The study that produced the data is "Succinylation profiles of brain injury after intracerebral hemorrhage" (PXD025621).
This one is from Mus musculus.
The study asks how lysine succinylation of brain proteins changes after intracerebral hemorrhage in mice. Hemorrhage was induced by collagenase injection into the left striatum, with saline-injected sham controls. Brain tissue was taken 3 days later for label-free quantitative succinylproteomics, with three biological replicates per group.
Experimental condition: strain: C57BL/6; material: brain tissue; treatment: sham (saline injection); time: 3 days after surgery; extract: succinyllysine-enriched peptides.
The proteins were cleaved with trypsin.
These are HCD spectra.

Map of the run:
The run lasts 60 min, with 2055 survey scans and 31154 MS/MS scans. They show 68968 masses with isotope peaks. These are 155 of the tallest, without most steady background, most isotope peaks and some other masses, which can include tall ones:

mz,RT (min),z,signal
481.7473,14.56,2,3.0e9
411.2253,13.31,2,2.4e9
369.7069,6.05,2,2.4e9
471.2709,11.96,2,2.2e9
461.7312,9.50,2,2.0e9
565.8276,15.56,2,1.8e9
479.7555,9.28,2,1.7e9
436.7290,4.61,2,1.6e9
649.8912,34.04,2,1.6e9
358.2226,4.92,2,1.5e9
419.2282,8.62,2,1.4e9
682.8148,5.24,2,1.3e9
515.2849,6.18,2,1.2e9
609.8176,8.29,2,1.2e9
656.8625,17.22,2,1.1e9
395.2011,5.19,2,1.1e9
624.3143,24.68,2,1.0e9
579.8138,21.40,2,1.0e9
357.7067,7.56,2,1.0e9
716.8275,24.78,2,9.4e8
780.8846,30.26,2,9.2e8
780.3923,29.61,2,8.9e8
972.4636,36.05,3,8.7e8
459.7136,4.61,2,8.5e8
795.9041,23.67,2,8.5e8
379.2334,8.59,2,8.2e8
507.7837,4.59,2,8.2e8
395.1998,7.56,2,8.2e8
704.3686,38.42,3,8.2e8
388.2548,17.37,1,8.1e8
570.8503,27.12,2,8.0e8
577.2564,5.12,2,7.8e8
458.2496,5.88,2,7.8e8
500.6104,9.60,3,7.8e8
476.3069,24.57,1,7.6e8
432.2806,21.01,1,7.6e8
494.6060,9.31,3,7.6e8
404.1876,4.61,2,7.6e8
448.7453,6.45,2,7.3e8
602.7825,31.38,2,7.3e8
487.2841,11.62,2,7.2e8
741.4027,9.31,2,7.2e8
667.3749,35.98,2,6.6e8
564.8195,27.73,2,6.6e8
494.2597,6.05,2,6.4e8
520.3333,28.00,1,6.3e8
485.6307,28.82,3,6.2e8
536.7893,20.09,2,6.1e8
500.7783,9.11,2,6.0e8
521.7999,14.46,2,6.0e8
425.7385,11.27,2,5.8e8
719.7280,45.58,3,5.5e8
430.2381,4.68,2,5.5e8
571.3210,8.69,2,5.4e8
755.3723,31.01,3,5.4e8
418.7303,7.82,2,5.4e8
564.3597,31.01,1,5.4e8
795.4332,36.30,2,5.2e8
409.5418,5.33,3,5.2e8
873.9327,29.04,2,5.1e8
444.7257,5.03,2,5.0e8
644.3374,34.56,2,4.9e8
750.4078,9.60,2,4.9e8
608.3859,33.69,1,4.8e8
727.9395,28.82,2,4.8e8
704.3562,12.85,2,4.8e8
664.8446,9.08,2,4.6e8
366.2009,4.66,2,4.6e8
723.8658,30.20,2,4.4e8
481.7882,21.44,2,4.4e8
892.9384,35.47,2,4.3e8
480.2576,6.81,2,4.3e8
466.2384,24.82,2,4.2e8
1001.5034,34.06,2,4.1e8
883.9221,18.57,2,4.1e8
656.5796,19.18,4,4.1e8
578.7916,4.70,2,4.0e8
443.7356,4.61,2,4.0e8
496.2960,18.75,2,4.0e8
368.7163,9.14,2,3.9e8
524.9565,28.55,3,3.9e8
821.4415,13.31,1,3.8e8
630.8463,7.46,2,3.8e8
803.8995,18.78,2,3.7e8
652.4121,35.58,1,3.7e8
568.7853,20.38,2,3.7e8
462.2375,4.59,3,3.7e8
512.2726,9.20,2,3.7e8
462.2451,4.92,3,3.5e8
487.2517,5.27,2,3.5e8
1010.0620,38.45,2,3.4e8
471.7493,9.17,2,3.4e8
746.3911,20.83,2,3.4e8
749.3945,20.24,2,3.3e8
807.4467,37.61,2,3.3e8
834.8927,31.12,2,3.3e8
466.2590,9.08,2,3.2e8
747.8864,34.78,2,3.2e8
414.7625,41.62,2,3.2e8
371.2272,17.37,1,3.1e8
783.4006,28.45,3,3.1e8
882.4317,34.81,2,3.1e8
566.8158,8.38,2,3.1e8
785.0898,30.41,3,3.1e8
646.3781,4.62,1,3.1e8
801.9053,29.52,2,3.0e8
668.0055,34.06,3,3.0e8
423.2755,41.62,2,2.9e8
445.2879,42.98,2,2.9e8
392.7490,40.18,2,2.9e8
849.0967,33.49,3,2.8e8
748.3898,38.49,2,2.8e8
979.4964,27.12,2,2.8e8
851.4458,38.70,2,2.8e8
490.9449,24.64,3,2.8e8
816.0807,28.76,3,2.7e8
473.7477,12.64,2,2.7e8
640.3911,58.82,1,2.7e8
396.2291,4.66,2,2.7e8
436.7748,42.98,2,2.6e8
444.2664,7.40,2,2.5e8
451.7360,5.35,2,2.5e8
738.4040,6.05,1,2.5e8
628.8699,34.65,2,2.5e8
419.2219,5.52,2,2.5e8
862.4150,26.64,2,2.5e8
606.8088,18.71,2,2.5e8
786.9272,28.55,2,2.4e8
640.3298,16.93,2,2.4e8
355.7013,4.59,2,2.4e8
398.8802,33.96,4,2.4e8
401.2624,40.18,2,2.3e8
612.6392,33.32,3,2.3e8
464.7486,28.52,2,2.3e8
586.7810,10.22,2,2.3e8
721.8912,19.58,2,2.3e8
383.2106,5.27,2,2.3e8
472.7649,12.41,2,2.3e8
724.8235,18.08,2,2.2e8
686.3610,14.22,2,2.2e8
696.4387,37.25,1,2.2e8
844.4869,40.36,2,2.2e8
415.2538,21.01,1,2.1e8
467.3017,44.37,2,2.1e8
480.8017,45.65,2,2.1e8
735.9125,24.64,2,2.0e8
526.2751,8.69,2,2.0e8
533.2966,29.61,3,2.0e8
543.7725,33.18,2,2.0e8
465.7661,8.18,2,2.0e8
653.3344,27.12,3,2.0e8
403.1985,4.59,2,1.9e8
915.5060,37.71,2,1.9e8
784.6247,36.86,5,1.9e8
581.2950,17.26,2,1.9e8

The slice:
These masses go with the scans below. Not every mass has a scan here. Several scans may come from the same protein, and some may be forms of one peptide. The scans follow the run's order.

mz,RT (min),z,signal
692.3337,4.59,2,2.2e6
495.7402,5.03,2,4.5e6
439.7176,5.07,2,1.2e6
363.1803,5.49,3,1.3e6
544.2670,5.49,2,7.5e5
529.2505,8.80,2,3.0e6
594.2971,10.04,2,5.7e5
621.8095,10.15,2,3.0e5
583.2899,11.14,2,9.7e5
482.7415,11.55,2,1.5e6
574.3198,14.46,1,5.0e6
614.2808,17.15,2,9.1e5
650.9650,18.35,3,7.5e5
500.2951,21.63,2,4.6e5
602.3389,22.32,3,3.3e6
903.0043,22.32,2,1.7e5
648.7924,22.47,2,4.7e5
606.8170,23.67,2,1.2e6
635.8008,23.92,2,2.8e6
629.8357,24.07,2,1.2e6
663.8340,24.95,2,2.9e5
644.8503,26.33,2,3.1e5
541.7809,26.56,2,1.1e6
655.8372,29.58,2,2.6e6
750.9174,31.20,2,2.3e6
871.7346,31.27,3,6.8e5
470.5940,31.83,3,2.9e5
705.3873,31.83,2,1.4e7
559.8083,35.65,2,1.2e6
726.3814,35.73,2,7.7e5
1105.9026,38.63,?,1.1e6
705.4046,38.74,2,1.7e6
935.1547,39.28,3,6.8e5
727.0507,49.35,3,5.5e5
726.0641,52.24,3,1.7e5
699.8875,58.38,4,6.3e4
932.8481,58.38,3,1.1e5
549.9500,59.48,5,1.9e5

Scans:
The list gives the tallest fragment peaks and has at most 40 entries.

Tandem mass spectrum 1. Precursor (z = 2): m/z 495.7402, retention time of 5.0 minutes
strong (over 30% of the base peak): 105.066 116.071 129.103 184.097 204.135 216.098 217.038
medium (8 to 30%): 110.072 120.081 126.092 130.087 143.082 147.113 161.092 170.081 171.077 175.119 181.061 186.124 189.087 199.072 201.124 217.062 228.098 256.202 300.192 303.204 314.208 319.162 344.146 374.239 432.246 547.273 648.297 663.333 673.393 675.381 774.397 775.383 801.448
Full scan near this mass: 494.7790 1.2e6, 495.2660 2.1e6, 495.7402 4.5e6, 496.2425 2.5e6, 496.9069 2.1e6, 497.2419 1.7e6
Interpreted peaks: y1 = 147.113, y2 = 204.135, y3 = 319.162, y4 = 432.246, y5 = 547.273, y6 = 775.383, b2 = 216.098, y1-H2O = 129.103, y1-NH3 = 130.087, y2-H2O = 186.124, b2-NH3 = 199.072, int(DID) = 344.146
Potential peptides:
1. SQK(+100.02)DIDGK (confidence 99%)
Protein: Dynamin-1 (Dnm1, P39053) (or a close relative)

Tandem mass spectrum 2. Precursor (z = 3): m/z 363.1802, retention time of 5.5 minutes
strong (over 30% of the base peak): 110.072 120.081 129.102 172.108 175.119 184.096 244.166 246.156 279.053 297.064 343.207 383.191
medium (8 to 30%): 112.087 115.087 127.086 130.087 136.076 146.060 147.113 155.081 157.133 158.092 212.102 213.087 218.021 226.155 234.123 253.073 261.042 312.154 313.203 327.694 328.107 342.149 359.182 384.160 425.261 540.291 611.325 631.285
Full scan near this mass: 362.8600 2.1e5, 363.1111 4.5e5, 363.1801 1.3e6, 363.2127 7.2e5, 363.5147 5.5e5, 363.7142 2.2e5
Interpreted peaks: y1 = 175.119, y2 = 246.156, y3 = 343.207, y3++ = 172.108, y1-NH3 = 158.092, a2 = 234.123, R-NH3 immonium = 112.087, F immonium = 120.081
Potential peptides:
1. NFRPDDPAR (confidence 90%)
Protein: Dynamin-1 (Dnm1, P39053)

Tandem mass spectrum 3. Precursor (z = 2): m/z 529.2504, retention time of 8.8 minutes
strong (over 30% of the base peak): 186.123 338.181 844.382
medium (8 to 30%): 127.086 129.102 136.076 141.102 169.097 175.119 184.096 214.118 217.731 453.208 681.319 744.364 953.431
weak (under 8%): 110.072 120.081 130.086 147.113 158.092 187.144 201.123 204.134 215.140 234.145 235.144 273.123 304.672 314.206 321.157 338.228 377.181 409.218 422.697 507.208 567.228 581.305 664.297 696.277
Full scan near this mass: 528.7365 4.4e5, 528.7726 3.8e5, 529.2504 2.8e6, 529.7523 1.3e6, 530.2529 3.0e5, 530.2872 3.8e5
Interpreted peaks: y1 = 175.119, y2 = 338.181, y3 = 453.208, y4 = 681.319, y5 = 844.382, y5++ = 422.697, b2 = 214.118, b3 = 377.181, y1-NH3 = 158.092, y2-NH3 = 321.157, y4-NH3 = 664.297, a2 = 186.123, int(YK(+100.02)D) = 507.208, Y immonium = 136.076
Potential peptides:
1. NVYK(+100.02)DYR (confidence 99%)
Protein: Dynamin-1 (Dnm1, P39053) (or a close relative)

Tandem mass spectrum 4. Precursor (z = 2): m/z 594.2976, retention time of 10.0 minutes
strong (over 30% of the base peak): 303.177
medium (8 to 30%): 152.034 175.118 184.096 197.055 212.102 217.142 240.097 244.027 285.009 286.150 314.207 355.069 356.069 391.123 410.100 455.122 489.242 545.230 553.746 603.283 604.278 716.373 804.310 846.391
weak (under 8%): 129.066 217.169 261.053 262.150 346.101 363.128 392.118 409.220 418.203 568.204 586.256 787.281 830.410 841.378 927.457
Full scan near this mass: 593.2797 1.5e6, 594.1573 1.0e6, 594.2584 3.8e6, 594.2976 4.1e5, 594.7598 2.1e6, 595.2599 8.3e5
Interpreted peaks: y1 = 175.118, y3 = 418.203, y5 = 604.278, y7 = 846.391, y5-H2O = 586.256, a2 = 314.207
Potential peptides:
1. K(+100.02)LLEGEENR (confidence 90%)
Protein: Glial fibrillary acidic protein (Gfap, P03995) (or a close relative)

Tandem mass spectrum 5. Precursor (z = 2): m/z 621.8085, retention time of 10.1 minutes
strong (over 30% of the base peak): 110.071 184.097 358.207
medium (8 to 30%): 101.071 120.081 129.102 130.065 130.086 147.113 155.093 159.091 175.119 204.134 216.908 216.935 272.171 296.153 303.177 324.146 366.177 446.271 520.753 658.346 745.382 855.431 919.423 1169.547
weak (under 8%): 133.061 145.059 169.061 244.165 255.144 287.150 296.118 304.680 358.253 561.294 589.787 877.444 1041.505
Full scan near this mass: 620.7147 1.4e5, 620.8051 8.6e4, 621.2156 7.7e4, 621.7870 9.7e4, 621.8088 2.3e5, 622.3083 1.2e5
Interpreted peaks: y1 = 147.113, y2 = 204.134, y4 = 358.207, y9 = 877.444, b2 = 366.177, y1-H2O = 129.102, y1-NH3 = 130.086, H immonium = 110.071, F immonium = 120.081
Potential peptides:
1. HK(+100.02)GEVSFPGGK (confidence 70%)
2. something unlisted (confidence 30%)
Protein: Mitochondrial coenzyme A diphosphatase NUDT8 (Nudt8, Q9CR24), if the peptide is right

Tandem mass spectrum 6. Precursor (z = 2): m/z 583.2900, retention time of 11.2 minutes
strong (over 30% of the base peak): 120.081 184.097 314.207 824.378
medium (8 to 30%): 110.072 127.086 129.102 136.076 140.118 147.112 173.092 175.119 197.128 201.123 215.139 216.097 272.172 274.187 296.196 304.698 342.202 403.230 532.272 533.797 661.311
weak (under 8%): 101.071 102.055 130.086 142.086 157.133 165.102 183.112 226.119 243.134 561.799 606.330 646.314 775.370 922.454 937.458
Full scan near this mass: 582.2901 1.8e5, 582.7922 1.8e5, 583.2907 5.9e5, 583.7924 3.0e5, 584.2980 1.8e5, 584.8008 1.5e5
Interpreted peaks: y1 = 175.119, y2 = 274.187, y3 = 403.230, y4 = 532.272, y5 = 661.311, y6 = 824.378, y7 = 937.458, b2 = 342.202, a1 = 201.123, a2 = 314.207, E immonium = 102.055, Y immonium = 136.076
Potential peptides:
1. K(+100.02)IYEEEVR (confidence 99%)
Protein: Glial fibrillary acidic protein (Gfap, P03995)

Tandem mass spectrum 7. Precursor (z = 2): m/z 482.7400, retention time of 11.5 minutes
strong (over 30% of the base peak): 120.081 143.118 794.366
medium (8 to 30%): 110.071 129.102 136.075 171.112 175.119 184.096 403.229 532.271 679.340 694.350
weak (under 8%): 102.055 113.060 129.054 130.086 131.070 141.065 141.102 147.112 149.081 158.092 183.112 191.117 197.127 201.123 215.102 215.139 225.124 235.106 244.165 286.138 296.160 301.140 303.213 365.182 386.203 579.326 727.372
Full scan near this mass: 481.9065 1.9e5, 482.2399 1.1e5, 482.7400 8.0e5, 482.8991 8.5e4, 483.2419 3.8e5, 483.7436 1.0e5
Interpreted peaks: y1 = 175.119, y2 = 403.229, y3 = 532.271, y4 = 679.340, y5 = 794.366, b2 = 171.112, b3 = 286.138, y1-NH3 = 158.092, y2-NH3 = 386.203, a2 = 143.118, int(VD) = 215.102, E immonium = 102.055, F immonium = 120.081
Potential peptides:
1. AVDFEK(+100.02)R (confidence 90%)
Protein: Dynamin-1 (Dnm1, P39053) (or a close relative)

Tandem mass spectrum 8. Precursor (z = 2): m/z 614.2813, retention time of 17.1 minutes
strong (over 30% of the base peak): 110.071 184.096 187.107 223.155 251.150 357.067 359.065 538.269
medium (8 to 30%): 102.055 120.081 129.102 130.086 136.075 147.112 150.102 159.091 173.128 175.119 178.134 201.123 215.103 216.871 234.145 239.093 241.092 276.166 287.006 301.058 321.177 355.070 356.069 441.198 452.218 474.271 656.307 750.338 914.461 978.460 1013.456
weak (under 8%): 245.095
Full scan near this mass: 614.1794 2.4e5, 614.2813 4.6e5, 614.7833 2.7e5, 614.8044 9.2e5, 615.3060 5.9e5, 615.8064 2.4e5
Interpreted peaks: y1 = 147.112, y2 = 234.145, y3 = 321.177, y4 = 452.218, y6 = 656.307, y8 = 1013.456, b2 = 215.103, y1-H2O = 129.102, y1-NH3 = 130.086, a2 = 187.107, E immonium = 102.055, F immonium = 120.081
Potential peptides:
1. DVEK(+100.02)GFMSSK (confidence 99%)
Protein: Dynamin-1 (Dnm1, P39053) (or a close relative)

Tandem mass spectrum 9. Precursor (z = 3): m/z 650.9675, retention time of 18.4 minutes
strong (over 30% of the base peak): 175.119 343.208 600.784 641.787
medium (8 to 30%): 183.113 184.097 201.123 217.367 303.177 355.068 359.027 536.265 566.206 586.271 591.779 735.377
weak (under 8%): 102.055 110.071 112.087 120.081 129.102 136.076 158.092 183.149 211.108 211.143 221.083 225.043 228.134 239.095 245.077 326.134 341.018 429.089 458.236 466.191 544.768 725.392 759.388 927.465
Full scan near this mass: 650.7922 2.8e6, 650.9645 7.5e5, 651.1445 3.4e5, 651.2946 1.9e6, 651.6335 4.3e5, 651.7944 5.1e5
Interpreted peaks: y1 = 175.119, y3 = 343.208, y4 = 458.236, y1-NH3 = 158.092, b2-H2O = 211.108, b3-H2O = 326.134, a1 = 102.055, a2 = 201.123, R-NH3 immonium = 112.087, F immonium = 120.081, Y immonium = 136.076
Potential peptides:
1. EVDEYK(+100.02)NFRPDDPAR (confidence 60%)
2. something unlisted (confidence 40%)
Protein: Dynamin-1 (Dnm1, P39053), if the peptide is right

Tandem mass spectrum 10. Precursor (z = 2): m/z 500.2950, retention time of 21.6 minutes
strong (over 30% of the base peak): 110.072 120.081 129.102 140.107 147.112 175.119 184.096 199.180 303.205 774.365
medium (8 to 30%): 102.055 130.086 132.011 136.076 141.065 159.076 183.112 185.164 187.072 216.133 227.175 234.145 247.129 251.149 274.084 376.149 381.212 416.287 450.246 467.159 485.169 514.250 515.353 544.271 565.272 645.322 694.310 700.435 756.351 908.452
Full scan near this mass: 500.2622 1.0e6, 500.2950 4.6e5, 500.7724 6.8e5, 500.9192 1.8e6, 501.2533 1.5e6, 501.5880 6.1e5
Interpreted peaks: y1 = 175.119, y5 = 700.435, b2 = 187.072, a2 = 159.076, E immonium = 102.055
Potential peptides:
1. GEIAK(+100.02)IIR (confidence 90%)
Protein: OCIA domain-containing protein 2 (Ociad2, Q9D8W7)

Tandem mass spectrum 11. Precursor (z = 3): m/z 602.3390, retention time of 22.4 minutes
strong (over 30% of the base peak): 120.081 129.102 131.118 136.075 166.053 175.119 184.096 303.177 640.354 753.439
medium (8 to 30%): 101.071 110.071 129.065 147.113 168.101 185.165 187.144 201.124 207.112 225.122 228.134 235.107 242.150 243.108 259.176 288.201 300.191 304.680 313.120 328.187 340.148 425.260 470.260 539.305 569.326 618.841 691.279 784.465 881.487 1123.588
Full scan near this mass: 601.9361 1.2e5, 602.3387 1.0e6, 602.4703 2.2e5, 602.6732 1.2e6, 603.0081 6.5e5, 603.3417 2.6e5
Interpreted peaks: y1 = 175.119, y2 = 288.201, y3 = 425.260, y4 = 539.305, y5 = 640.354, y6 = 753.439, y7 = 881.487, y9 = 1123.588, y10++ = 618.841, b2 = 242.150, b3 = 470.260, b4 = 569.326, b2-NH3 = 225.122, Q immonium = 101.071, H immonium = 110.071
Potential peptides:
1. LQK(+100.02)VLNQQLTNHIR (confidence 90%)
Protein: Dynamin-1 (Dnm1, P39053) (or a close relative)

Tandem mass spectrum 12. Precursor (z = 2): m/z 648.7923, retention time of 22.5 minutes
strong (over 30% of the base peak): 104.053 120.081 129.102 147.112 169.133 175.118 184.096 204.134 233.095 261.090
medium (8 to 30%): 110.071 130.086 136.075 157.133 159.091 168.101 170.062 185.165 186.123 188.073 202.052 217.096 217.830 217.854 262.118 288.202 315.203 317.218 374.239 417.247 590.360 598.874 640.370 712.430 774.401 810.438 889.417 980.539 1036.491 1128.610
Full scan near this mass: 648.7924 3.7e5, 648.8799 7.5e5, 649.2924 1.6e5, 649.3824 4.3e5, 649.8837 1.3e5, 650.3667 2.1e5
Interpreted peaks: y1 = 175.118, y2 = 288.202, y3 = 417.247, y5 = 774.401, y6 = 889.417, y7 = 1036.491, b2 = 261.090, a2 = 233.095, M immonium = 104.053, F immonium = 120.081
Potential peptides:
1. MEFDEK(+100.02)ELR (confidence 99%)
Protein: Dynamin-1 (Dnm1, P39053)

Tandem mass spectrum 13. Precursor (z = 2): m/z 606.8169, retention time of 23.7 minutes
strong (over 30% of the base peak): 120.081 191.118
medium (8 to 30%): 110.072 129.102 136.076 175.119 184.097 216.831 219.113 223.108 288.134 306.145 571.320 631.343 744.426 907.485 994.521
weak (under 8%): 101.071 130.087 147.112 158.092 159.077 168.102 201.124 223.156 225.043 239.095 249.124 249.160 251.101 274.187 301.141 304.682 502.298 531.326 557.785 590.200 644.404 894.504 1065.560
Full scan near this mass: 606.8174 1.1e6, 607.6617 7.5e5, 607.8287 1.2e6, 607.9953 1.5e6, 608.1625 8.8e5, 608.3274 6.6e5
Interpreted peaks: y1 = 175.119, y2 = 274.187, y3 = 502.298, y4 = 631.343, y5 = 744.426, y6 = 907.485, y7 = 994.521, y8 = 1065.560, b2 = 219.113, b3 = 306.145, y1-NH3 = 158.092, b3-H2O = 288.134, a2 = 191.118, int(AS) = 159.077, int(SY-CO) = 223.108, int(SY) = 251.101, F immonium = 120.081, Y immonium = 136.076
Potential peptides:
1. FASYIEK(+100.02)VR (confidence 99%)
Protein: Glial fibrillary acidic protein (Gfap, P03995)

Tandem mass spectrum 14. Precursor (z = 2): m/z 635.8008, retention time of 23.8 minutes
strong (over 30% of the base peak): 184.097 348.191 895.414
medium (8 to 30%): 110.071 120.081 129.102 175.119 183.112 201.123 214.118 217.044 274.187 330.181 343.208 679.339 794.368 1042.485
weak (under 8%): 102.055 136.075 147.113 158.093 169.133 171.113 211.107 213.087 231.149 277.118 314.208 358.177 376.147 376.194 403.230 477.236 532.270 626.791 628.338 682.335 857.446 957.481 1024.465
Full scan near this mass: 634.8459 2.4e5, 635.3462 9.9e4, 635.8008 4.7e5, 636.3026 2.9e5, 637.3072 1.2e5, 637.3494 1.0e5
Interpreted peaks: y1 = 175.119, y2 = 274.187, y3 = 403.230, y4 = 532.270, y5 = 679.339, y6 = 794.368, y7 = 895.414, y8 = 1042.485, b3 = 477.236, y1-NH3 = 158.093, y8-H2O = 1024.465, b2-H2O = 358.177, a1 = 201.123, a2 = 348.191, precursor-H2O++ = 626.791, int(FE) = 277.118, E immonium = 102.055, F immonium = 120.081
Potential peptides:
1. K(+100.02)FTDFEEVR (confidence 99%)
Protein: Dynamin-1 (Dnm1, P39053)

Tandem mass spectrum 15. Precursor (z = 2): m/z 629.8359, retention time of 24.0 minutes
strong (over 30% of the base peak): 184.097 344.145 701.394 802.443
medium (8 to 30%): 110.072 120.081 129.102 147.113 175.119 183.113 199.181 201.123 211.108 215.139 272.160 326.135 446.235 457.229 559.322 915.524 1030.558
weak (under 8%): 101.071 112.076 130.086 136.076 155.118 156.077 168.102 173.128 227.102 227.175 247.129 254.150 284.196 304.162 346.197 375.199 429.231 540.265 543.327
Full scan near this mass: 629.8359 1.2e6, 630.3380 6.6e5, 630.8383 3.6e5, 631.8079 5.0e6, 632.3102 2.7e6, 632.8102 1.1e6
Interpreted peaks: y1 = 175.119, y2 = 304.162, y3 = 375.199, y4 = 446.235, y5 = 559.322, y7 = 701.394, y8 = 802.443, y9 = 915.524, y10 = 1030.558, b2 = 344.145, b3 = 457.229, b2-H2O = 326.135, b4-H2O = 540.265, a1 = 201.123, a3 = 429.231, int(IT) = 215.139
Potential peptides:
1. K(+100.02)DITAALAAER (confidence 99%)
Protein: Dynamin-1 (Dnm1, P39053)

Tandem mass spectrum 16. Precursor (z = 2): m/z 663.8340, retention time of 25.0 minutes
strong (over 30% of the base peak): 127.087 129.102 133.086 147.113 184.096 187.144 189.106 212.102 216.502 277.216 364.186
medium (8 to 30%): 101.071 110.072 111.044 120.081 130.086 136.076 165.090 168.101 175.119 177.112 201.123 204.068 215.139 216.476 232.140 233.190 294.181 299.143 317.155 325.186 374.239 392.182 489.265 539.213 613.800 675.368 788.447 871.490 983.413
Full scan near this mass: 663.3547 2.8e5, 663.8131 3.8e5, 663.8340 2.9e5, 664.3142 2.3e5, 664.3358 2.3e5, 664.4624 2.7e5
Interpreted peaks: y1 = 147.113, y3 = 374.239, y4 = 489.265, y6 = 675.368, y7 = 788.447, b2 = 392.182, b3 = 539.213, y1-H2O = 129.102, y1-NH3 = 130.086, y8-CH4SO = 871.490, a1 = 201.123, a2 = 364.186, Y immonium = 136.076
Potential peptides:
1. K(+100.02)YM(+15.99)LSVDNLK (confidence 99%)
Protein: Dynamin-1 (Dnm1, P39053)

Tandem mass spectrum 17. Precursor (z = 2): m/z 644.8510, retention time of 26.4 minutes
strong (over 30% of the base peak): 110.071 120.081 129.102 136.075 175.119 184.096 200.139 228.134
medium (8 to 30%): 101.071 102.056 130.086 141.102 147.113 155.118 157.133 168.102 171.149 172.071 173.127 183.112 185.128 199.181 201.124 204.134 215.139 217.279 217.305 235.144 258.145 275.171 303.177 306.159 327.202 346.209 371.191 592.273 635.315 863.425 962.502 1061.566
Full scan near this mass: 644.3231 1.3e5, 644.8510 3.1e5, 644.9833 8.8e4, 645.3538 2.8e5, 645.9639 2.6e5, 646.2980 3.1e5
Interpreted peaks: y1 = 175.119, y2 = 306.159, y5 = 635.315, y6 = 863.425, y7 = 962.502, y8 = 1061.566, b2 = 228.134, b3 = 327.202, a2 = 200.139, E immonium = 102.056
Potential peptides:
1. NIVVK(+100.02)TVEMR (confidence 99%)
Protein: Glial fibrillary acidic protein (Gfap, P03995)

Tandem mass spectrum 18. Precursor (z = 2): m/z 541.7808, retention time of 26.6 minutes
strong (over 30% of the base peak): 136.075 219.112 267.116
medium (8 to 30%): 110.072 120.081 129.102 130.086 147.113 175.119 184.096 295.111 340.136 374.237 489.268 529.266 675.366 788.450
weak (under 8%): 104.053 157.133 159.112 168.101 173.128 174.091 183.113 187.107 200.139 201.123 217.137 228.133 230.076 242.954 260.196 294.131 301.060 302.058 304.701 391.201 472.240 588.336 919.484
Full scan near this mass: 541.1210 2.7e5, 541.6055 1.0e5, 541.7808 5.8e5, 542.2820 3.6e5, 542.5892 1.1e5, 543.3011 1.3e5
Relative to scan 16, the neutral mass is about 244.11 Da lighter. Shared peaks include scan 16's y1, y3, y4, y6 and y7. Shifted by that mass: that scan's b3 to 295.111 (b2 here).
Interpreted peaks: y1 = 147.113, y2 = 260.196, y3 = 374.237, y4 = 489.268, y5 = 588.336, y6 = 675.366, y7 = 788.450, y8 = 919.484, b2 = 295.111, y1-H2O = 129.102, y1-NH3 = 130.086, y4-NH3 = 472.240, a2 = 267.116, int(SV-CO) = 159.112, int(LS-CO) = 173.128, int(LS-H2O) = 183.113, int(SV) = 187.107, int(NL-CO) = 200.139, int(LS) = 201.123, int(NL) = 228.133, int(DN) = 230.076, M immonium = 104.053, Y immonium = 136.075
Potential peptides:
1. YMLSVDNLK (confidence 99%)
Protein: Dynamin-1 (Dnm1, P39053)

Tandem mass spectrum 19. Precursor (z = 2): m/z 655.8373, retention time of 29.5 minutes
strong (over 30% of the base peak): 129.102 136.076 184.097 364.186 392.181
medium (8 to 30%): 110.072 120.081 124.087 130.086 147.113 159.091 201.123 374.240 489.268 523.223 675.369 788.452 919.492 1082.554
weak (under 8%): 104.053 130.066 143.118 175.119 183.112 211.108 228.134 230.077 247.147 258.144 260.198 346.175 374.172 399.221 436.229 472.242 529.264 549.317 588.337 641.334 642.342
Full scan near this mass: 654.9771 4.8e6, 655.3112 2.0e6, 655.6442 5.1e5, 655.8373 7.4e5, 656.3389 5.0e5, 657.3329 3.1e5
Relative to scan 16, the neutral mass is about 15.99 Da lighter. The peaks in common include that scan's b2, y1, y3, y4, y6 and y7. Moved by the same mass: scan 16's b3 to 523.223.
Interpreted peaks: y1 = 147.113, y2 = 260.198, y3 = 374.240, y4 = 489.268, y5 = 588.337, y6 = 675.369, y7 = 788.452, y8 = 919.492, y9 = 1082.554, b2 = 392.181, b3 = 523.223, y1-H2O = 129.102, y1-NH3 = 130.086, y4-NH3 = 472.242, b2-H2O = 374.172, a1 = 201.123, a2 = 364.186, int(NL) = 228.134, int(DN) = 230.077, M immonium = 104.053, Y immonium = 136.076
Potential peptides:
1. K(+100.02)YMLSVDNLK (confidence 99%)
Protein: Dynamin-1 (Dnm1, P39053)

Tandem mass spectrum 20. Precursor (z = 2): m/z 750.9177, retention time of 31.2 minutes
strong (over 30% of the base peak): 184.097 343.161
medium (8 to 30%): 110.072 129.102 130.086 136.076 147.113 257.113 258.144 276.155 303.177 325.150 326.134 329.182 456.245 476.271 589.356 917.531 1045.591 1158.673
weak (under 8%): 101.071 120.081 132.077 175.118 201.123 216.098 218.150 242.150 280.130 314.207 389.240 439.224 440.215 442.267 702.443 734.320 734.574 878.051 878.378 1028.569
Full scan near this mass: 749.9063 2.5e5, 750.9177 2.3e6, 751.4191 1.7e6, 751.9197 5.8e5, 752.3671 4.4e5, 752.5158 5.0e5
Interpreted peaks: y1 = 147.113, y2 = 276.155, y3 = 389.240, y4 = 476.271, y5 = 589.356, y6 = 702.443, y8 = 917.531, y9 = 1045.591, y10 = 1158.673, b2 = 343.161, b3 = 456.245, y1-H2O = 129.102, y1-NH3 = 130.086, y2-H2O = 258.144, y9-NH3 = 1028.569, b2-H2O = 325.150, b2-NH3 = 326.134, b3-NH3 = 439.224, int(LS) = 201.123, int(QS) = 216.098, int(LQ) = 242.150, int(LLS) = 314.207, int(LQS) = 329.182, int(SQLL) = 442.267, Q immonium = 101.071
Potential peptides:
1. NK(+100.02)LQSQLLSIEK (confidence 99%)
Protein: Dynamin-1 (Dnm1, P39053)

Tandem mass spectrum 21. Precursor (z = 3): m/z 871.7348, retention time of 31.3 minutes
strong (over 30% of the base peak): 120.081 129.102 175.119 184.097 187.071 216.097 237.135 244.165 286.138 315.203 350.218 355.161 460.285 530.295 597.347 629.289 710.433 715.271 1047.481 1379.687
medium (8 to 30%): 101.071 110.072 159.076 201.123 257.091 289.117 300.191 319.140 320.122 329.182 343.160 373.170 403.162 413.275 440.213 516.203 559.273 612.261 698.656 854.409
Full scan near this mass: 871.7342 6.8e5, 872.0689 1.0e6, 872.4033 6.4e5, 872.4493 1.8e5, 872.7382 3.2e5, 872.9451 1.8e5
Interpreted peaks: y1 = 175.119, y4 = 460.285, y5 = 597.347, y6 = 710.433, y12 = 1379.687, y18++ = 1047.481, b2 = 187.071, b3 = 286.138, b4 = 373.170, b4-H2O = 355.161, b13-NH3++ = 715.271, a2 = 159.076, int(GGK(+100.02)) = 343.160, int(VIH) = 350.218, int(PGGK(+100.02)) = 440.213, Q immonium = 101.071, H immonium = 110.072, F immonium = 120.081
Potential peptides:
1. GEVSFPGGK(+100.02)C(+57.02)DPDDQDVIHTALR (confidence 90%)
Protein: Mitochondrial coenzyme A diphosphatase NUDT8 (Nudt8, Q9CR24)

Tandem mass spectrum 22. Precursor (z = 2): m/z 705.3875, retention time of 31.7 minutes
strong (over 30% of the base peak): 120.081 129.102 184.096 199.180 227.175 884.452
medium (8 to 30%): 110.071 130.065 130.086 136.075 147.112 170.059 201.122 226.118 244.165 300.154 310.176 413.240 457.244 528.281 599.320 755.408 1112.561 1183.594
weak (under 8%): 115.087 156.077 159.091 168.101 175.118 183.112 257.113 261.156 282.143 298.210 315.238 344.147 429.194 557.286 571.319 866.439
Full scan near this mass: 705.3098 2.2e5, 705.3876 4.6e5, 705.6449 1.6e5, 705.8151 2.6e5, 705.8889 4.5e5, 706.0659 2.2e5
Interpreted peaks: y1 = 147.112, y2 = 310.176, y3 = 457.244, y4 = 528.281, y5 = 599.320, y7 = 755.408, y8 = 884.452, y9 = 1112.561, y10 = 1183.594, b2 = 227.175, b3 = 298.210, y1-H2O = 129.102, y1-NH3 = 130.086, y8-H2O = 866.439, a2 = 199.180, int(AK(+100.02)) = 300.154, int(LAK(+100.02)) = 413.240, F immonium = 120.081, Y immonium = 136.075
Potential peptides:
1. ILAK(+100.02)EGVAAFYK (confidence 99%)
Protein: Mitochondrial adenyl nucleotide antiporter SLC25A25 (Slc25a25, A2ASZ8)

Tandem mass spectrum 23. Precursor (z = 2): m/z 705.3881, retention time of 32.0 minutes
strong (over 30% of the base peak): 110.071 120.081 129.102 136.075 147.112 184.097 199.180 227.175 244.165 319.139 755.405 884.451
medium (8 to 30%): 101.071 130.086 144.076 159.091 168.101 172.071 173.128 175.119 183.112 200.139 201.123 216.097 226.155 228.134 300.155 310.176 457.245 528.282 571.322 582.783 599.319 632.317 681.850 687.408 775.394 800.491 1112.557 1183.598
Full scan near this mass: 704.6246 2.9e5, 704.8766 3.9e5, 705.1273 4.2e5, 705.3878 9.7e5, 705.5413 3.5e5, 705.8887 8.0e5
Same precursor as scan 22 and at about the same time. Recurring here: scan 22's y2, y3, y4, y5, y7, y8, y9 and y10.
Interpreted peaks: y1 = 147.112, y2 = 310.176, y3 = 457.245, y4 = 528.282, y5 = 599.319, y7 = 755.405, y8 = 884.451, y9 = 1112.557, y10 = 1183.598, b2 = 227.175, y1-H2O = 129.102, y1-NH3 = 130.086, a2 = 199.180, int(GVA) = 228.134, int(AK(+100.02)) = 300.155, F immonium = 120.081, Y immonium = 136.075
Potential peptides:
1. ILAK(+100.02)EGVAAFYK (confidence 99%)
Protein: Mitochondrial adenyl nucleotide antiporter SLC25A25 (Slc25a25, A2ASZ8)

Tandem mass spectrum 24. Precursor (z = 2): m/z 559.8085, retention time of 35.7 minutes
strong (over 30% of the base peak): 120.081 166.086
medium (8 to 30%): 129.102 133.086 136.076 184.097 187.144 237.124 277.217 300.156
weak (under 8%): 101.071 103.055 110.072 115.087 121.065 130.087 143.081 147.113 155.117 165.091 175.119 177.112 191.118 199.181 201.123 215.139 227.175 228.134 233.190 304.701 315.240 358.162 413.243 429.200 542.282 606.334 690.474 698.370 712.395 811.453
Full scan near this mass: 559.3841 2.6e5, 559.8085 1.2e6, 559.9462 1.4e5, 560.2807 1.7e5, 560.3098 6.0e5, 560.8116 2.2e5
Against scan 22, this peptide measures about 291.16 Da lighter. The peaks in common include scan 22's b2. Moved by the same mass: that scan's y3 to 166.086 (y1 here), y4 to 237.124 (y2 here).
Interpreted peaks: y1 = 166.086, y2 = 237.124, b2 = 227.175, b6 = 712.395, b7 = 811.453, a2 = 199.181, int(AA-CO) = 115.087, int(AA) = 143.081, int(GVA) = 228.134, int(AK(+100.02)) = 300.156, int(K(+100.02)E) = 358.162, int(LAK(+100.02)) = 413.243, int(AK(+100.02)E) = 429.200, int(LAK(+100.02)E) = 542.282, F immonium = 120.081
Potential peptides:
1. ILAK(+100.02)EGVAAF (confidence 90%)
Protein: Mitochondrial adenyl nucleotide antiporter SLC25A25 (Slc25a25, A2ASZ8)

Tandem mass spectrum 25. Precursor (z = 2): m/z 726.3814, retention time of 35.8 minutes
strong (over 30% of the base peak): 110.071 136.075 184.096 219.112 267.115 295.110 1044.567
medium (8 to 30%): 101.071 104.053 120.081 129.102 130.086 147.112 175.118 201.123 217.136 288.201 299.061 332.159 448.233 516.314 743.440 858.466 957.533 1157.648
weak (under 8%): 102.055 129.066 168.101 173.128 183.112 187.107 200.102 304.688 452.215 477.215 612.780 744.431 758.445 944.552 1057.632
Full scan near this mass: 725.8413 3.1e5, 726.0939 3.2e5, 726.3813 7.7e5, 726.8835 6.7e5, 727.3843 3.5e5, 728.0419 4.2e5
Against scan 18, this peptide measures about 369.20 Da heavier. Recurring here: that scan's b2. Moved by the same mass: that scan's y1 to 516.314 (y3 here), y3 to 743.440 (y5 here), y4 to 858.466 (y6 here), y5 to 957.533 (y7 here), y6 to 1044.567 (y8 here).
Interpreted peaks: y1 = 175.118, y2 = 288.201, y3 = 516.314, y5 = 743.440, y6 = 858.466, y7 = 957.533, y8 = 1044.567, y9 = 1157.648, b2 = 295.110, b4-H2O = 477.215, a2 = 267.115, int(LS-CO) = 173.128, int(LS-H2O) = 183.112, int(SV) = 187.107, int(LS) = 201.123, M immonium = 104.053, Y immonium = 136.075
Potential peptides:
1. YMLSVDNLK(+100.02)LR (confidence 99%)
Protein: Dynamin-1 (Dnm1, P39053)

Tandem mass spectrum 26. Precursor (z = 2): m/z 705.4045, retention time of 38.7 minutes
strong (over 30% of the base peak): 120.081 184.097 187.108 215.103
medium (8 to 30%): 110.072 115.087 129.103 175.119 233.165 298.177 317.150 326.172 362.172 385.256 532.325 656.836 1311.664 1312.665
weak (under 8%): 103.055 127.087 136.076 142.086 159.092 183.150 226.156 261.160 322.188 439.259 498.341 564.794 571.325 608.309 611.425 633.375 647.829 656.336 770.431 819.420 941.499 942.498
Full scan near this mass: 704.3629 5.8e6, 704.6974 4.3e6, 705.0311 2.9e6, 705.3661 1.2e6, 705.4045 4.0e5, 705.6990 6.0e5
Interpreted peaks: y1 = 175.119, y3 = 385.256, y4 = 498.341, y5 = 611.425, b2 = 215.103, a2 = 187.108
Potential peptides:
1. DVLENK(+100.02)LLPLR (confidence 99%)
Protein: Dynamin-1 (Dnm1, P39053) (or a close relative)

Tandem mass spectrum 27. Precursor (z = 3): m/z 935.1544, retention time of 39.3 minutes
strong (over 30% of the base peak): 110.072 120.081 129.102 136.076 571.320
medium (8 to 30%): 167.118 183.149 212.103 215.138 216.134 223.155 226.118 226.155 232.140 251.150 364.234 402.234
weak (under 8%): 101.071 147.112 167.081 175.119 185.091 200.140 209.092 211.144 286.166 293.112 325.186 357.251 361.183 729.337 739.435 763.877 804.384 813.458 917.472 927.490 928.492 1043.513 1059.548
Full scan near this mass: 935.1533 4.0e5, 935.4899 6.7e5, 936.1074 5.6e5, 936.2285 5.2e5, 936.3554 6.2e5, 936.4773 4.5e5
Interpreted peaks: y1 = 147.112, y5 = 729.337, y1-H2O = 129.102, b3-H2O++ = 175.119, Q immonium = 101.071, H immonium = 110.072, F immonium = 120.081, Y immonium = 136.076
Potential peptides:
1. RPLVLQLVNSTTEYAEFLHC(+57.02)K(+100.02)GK (confidence 30%)
2. RPLVLQLVNSTTEYAEFLHC(+57.02)KGK(+100.02) (confidence 5%)
3. something unlisted (confidence 65%)
Positional isomers that this scan does not fully resolve.
Protein: Dynamin-1 (Dnm1, P39053), if the peptide is right

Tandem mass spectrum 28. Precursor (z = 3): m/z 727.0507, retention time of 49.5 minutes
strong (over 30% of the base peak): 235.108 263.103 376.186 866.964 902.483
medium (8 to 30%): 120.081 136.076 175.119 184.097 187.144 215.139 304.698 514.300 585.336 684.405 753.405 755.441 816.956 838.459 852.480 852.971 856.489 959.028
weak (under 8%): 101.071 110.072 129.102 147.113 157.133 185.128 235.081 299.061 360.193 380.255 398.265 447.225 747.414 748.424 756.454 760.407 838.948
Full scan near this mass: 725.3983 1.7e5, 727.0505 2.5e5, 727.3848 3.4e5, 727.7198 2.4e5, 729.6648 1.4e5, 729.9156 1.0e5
Interpreted peaks: -
Potential peptides: not identified

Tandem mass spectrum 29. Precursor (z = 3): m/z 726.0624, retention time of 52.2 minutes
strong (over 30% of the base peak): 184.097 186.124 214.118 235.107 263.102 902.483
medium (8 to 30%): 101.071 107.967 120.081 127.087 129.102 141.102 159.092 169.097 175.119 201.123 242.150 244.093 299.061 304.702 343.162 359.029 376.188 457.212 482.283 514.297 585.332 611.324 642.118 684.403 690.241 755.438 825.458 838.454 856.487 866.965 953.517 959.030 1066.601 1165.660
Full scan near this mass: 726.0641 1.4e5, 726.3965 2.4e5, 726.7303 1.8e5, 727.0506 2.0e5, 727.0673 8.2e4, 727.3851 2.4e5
Interpreted peaks: y1 = 175.119, y4 = 482.283, y5 = 611.324, y7 = 825.458, y8 = 953.517, y9 = 1066.601, y10 = 1165.660, b2 = 214.118, a2 = 186.124, int(VQD) = 343.162, Q immonium = 101.071
Potential peptides:
1. NVQDIK(+100.02)NVVLQTLEGHLR (confidence 99%)
Protein: Flotillin-2 (Flot2, Q60634)

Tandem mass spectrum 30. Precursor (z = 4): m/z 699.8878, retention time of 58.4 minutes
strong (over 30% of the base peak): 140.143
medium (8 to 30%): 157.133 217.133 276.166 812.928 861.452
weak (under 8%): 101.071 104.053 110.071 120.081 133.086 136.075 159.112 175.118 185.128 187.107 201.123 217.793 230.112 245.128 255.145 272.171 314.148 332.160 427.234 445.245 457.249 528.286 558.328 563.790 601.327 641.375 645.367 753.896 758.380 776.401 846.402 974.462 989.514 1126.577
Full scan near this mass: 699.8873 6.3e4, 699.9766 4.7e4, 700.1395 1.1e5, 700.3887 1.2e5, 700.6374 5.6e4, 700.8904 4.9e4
Interpreted peaks: y1 = 175.118, y2 = 272.171, y4 = 457.249, y5 = 528.286, y6 = 641.375, y8 = 861.452, y9 = 989.514, y10 = 1126.577, y10++ = 563.790, y15++ = 812.928, b2 = 185.128, y2-NH3 = 255.145, y14-NH3++ = 753.896, a2 = 157.133, int(PFS-H2O) = 314.148, int(PFS) = 332.160, int(LPFS) = 445.245, int(PFSLI) = 558.328, Q immonium = 101.071, M immonium = 104.053, H immonium = 110.071, F immonium = 120.081, Y immonium = 136.075
Potential peptides:
1. ALPFSLISMLVTQGLVHQGYLAANPR (confidence 90%)
Protein: OCIA domain-containing protein 2 (Ociad2, Q9D8W7)

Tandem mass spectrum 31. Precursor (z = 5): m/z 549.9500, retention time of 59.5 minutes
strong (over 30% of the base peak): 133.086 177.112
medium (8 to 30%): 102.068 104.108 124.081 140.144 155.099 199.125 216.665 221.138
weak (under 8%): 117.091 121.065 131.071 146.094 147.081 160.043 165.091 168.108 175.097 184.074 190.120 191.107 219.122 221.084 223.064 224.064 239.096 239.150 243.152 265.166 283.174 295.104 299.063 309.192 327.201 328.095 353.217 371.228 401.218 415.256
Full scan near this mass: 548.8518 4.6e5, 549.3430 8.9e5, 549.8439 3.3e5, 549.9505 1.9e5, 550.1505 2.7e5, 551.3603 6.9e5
Interpreted peaks: -
Potential peptides: no reliable match

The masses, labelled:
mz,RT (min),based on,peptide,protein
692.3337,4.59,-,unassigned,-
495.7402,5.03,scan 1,SQK(+100.02)DIDGK,Dnm1 (or a close relative)
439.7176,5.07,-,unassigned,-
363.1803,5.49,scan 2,NFRPDDPAR,Dnm1
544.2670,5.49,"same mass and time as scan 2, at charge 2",NFRPDDPAR,Dnm1
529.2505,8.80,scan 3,NVYK(+100.02)DYR,Dnm1 (or a close relative)
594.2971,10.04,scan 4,K(+100.02)LLEGEENR,Gfap (or a close relative)
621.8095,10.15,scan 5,HK(+100.02)GEVSFPGGK (uncertain),"Nudt8, if the peptide is right"
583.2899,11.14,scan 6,K(+100.02)IYEEEVR,Gfap
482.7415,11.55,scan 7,AVDFEK(+100.02)R,Dnm1 (or a close relative)
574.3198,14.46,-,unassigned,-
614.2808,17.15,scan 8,DVEK(+100.02)GFMSSK,Dnm1 (or a close relative)
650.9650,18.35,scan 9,EVDEYK(+100.02)NFRPDDPAR (uncertain),"Dnm1, if the peptide is right"
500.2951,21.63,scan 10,GEIAK(+100.02)IIR,Ociad2
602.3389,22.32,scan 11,LQK(+100.02)VLNQQLTNHIR,Dnm1 (or a close relative)
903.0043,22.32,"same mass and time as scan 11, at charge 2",LQK(+100.02)VLNQQLTNHIR,Dnm1 (or a close relative)
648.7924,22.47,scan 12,MEFDEK(+100.02)ELR,Dnm1
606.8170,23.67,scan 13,FASYIEK(+100.02)VR,Gfap
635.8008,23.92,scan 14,K(+100.02)FTDFEEVR,Dnm1
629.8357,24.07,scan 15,K(+100.02)DITAALAAER,Dnm1
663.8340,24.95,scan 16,K(+100.02)YM(+15.99)LSVDNLK,Dnm1
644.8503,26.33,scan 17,NIVVK(+100.02)TVEMR,Gfap
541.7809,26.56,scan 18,YMLSVDNLK,Dnm1
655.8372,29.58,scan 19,K(+100.02)YMLSVDNLK,Dnm1
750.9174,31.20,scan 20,NK(+100.02)LQSQLLSIEK,Dnm1
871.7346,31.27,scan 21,GEVSFPGGK(+100.02)C(+57.02)DPDDQDVIHTALR,Nudt8
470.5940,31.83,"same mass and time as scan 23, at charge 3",ILAK(+100.02)EGVAAFYK,Slc25a25
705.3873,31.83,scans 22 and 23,ILAK(+100.02)EGVAAFYK,Slc25a25
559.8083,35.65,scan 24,ILAK(+100.02)EGVAAF,Slc25a25
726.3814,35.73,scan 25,YMLSVDNLK(+100.02)LR,Dnm1
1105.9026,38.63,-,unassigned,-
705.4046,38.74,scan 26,DVLENK(+100.02)LLPLR,Dnm1 (or a close relative)
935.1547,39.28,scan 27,RPLVLQLVNSTTEYAEFLHC(+57.02)K(+100.02)GK (only a guess),"Dnm1, if the peptide is right"
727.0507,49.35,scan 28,unassigned,-
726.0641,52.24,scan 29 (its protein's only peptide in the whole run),NVQDIK(+100.02)NVVLQTLEGHLR,Flot2 (rests on one peptide)
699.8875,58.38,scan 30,ALPFSLISMLVTQGLVHQGYLAANPR,Ociad2
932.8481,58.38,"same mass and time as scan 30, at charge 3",ALPFSLISMLVTQGLVHQGYLAANPR,Ociad2
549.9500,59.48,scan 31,unassigned,-

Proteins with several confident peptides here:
- Scans 1, 2, 3, 7, 8, 11, 12, 14, 15, 16, 18, 19, 20, 25 and 26: 14 peptides of Dynamin-1 (Dnm1, P39053). These scans cover residues 90-98, 218-228, 238-256, 277-290, 298-309, 316-324, 337-343, 377-385, 562-583 and 595-601 of its 867 residues. 6 of the peptides could also come from a close relative. Scans 9 and 27 may belong here too.
- Scans 4, 6, 13 and 17: 4 peptides of Glial fibrillary acidic protein (Gfap, P03995). These scans cover residues 77-85, 199-206, 365-373 and 404-413 of its 430 residues. 1 of the peptides could also come from a close relative.
- Scans 10 and 30: 2 peptides of OCIA domain-containing protein 2 (Ociad2, Q9D8W7). These scans cover residues 37-44 and 55-80 of its 154 residues.
- Scans 22, 23 and 24: 2 peptides of Mitochondrial adenyl nucleotide antiporter SLC25A25 (Slc25a25, A2ASZ8). These scans cover residues 326-337 of its 469 residues.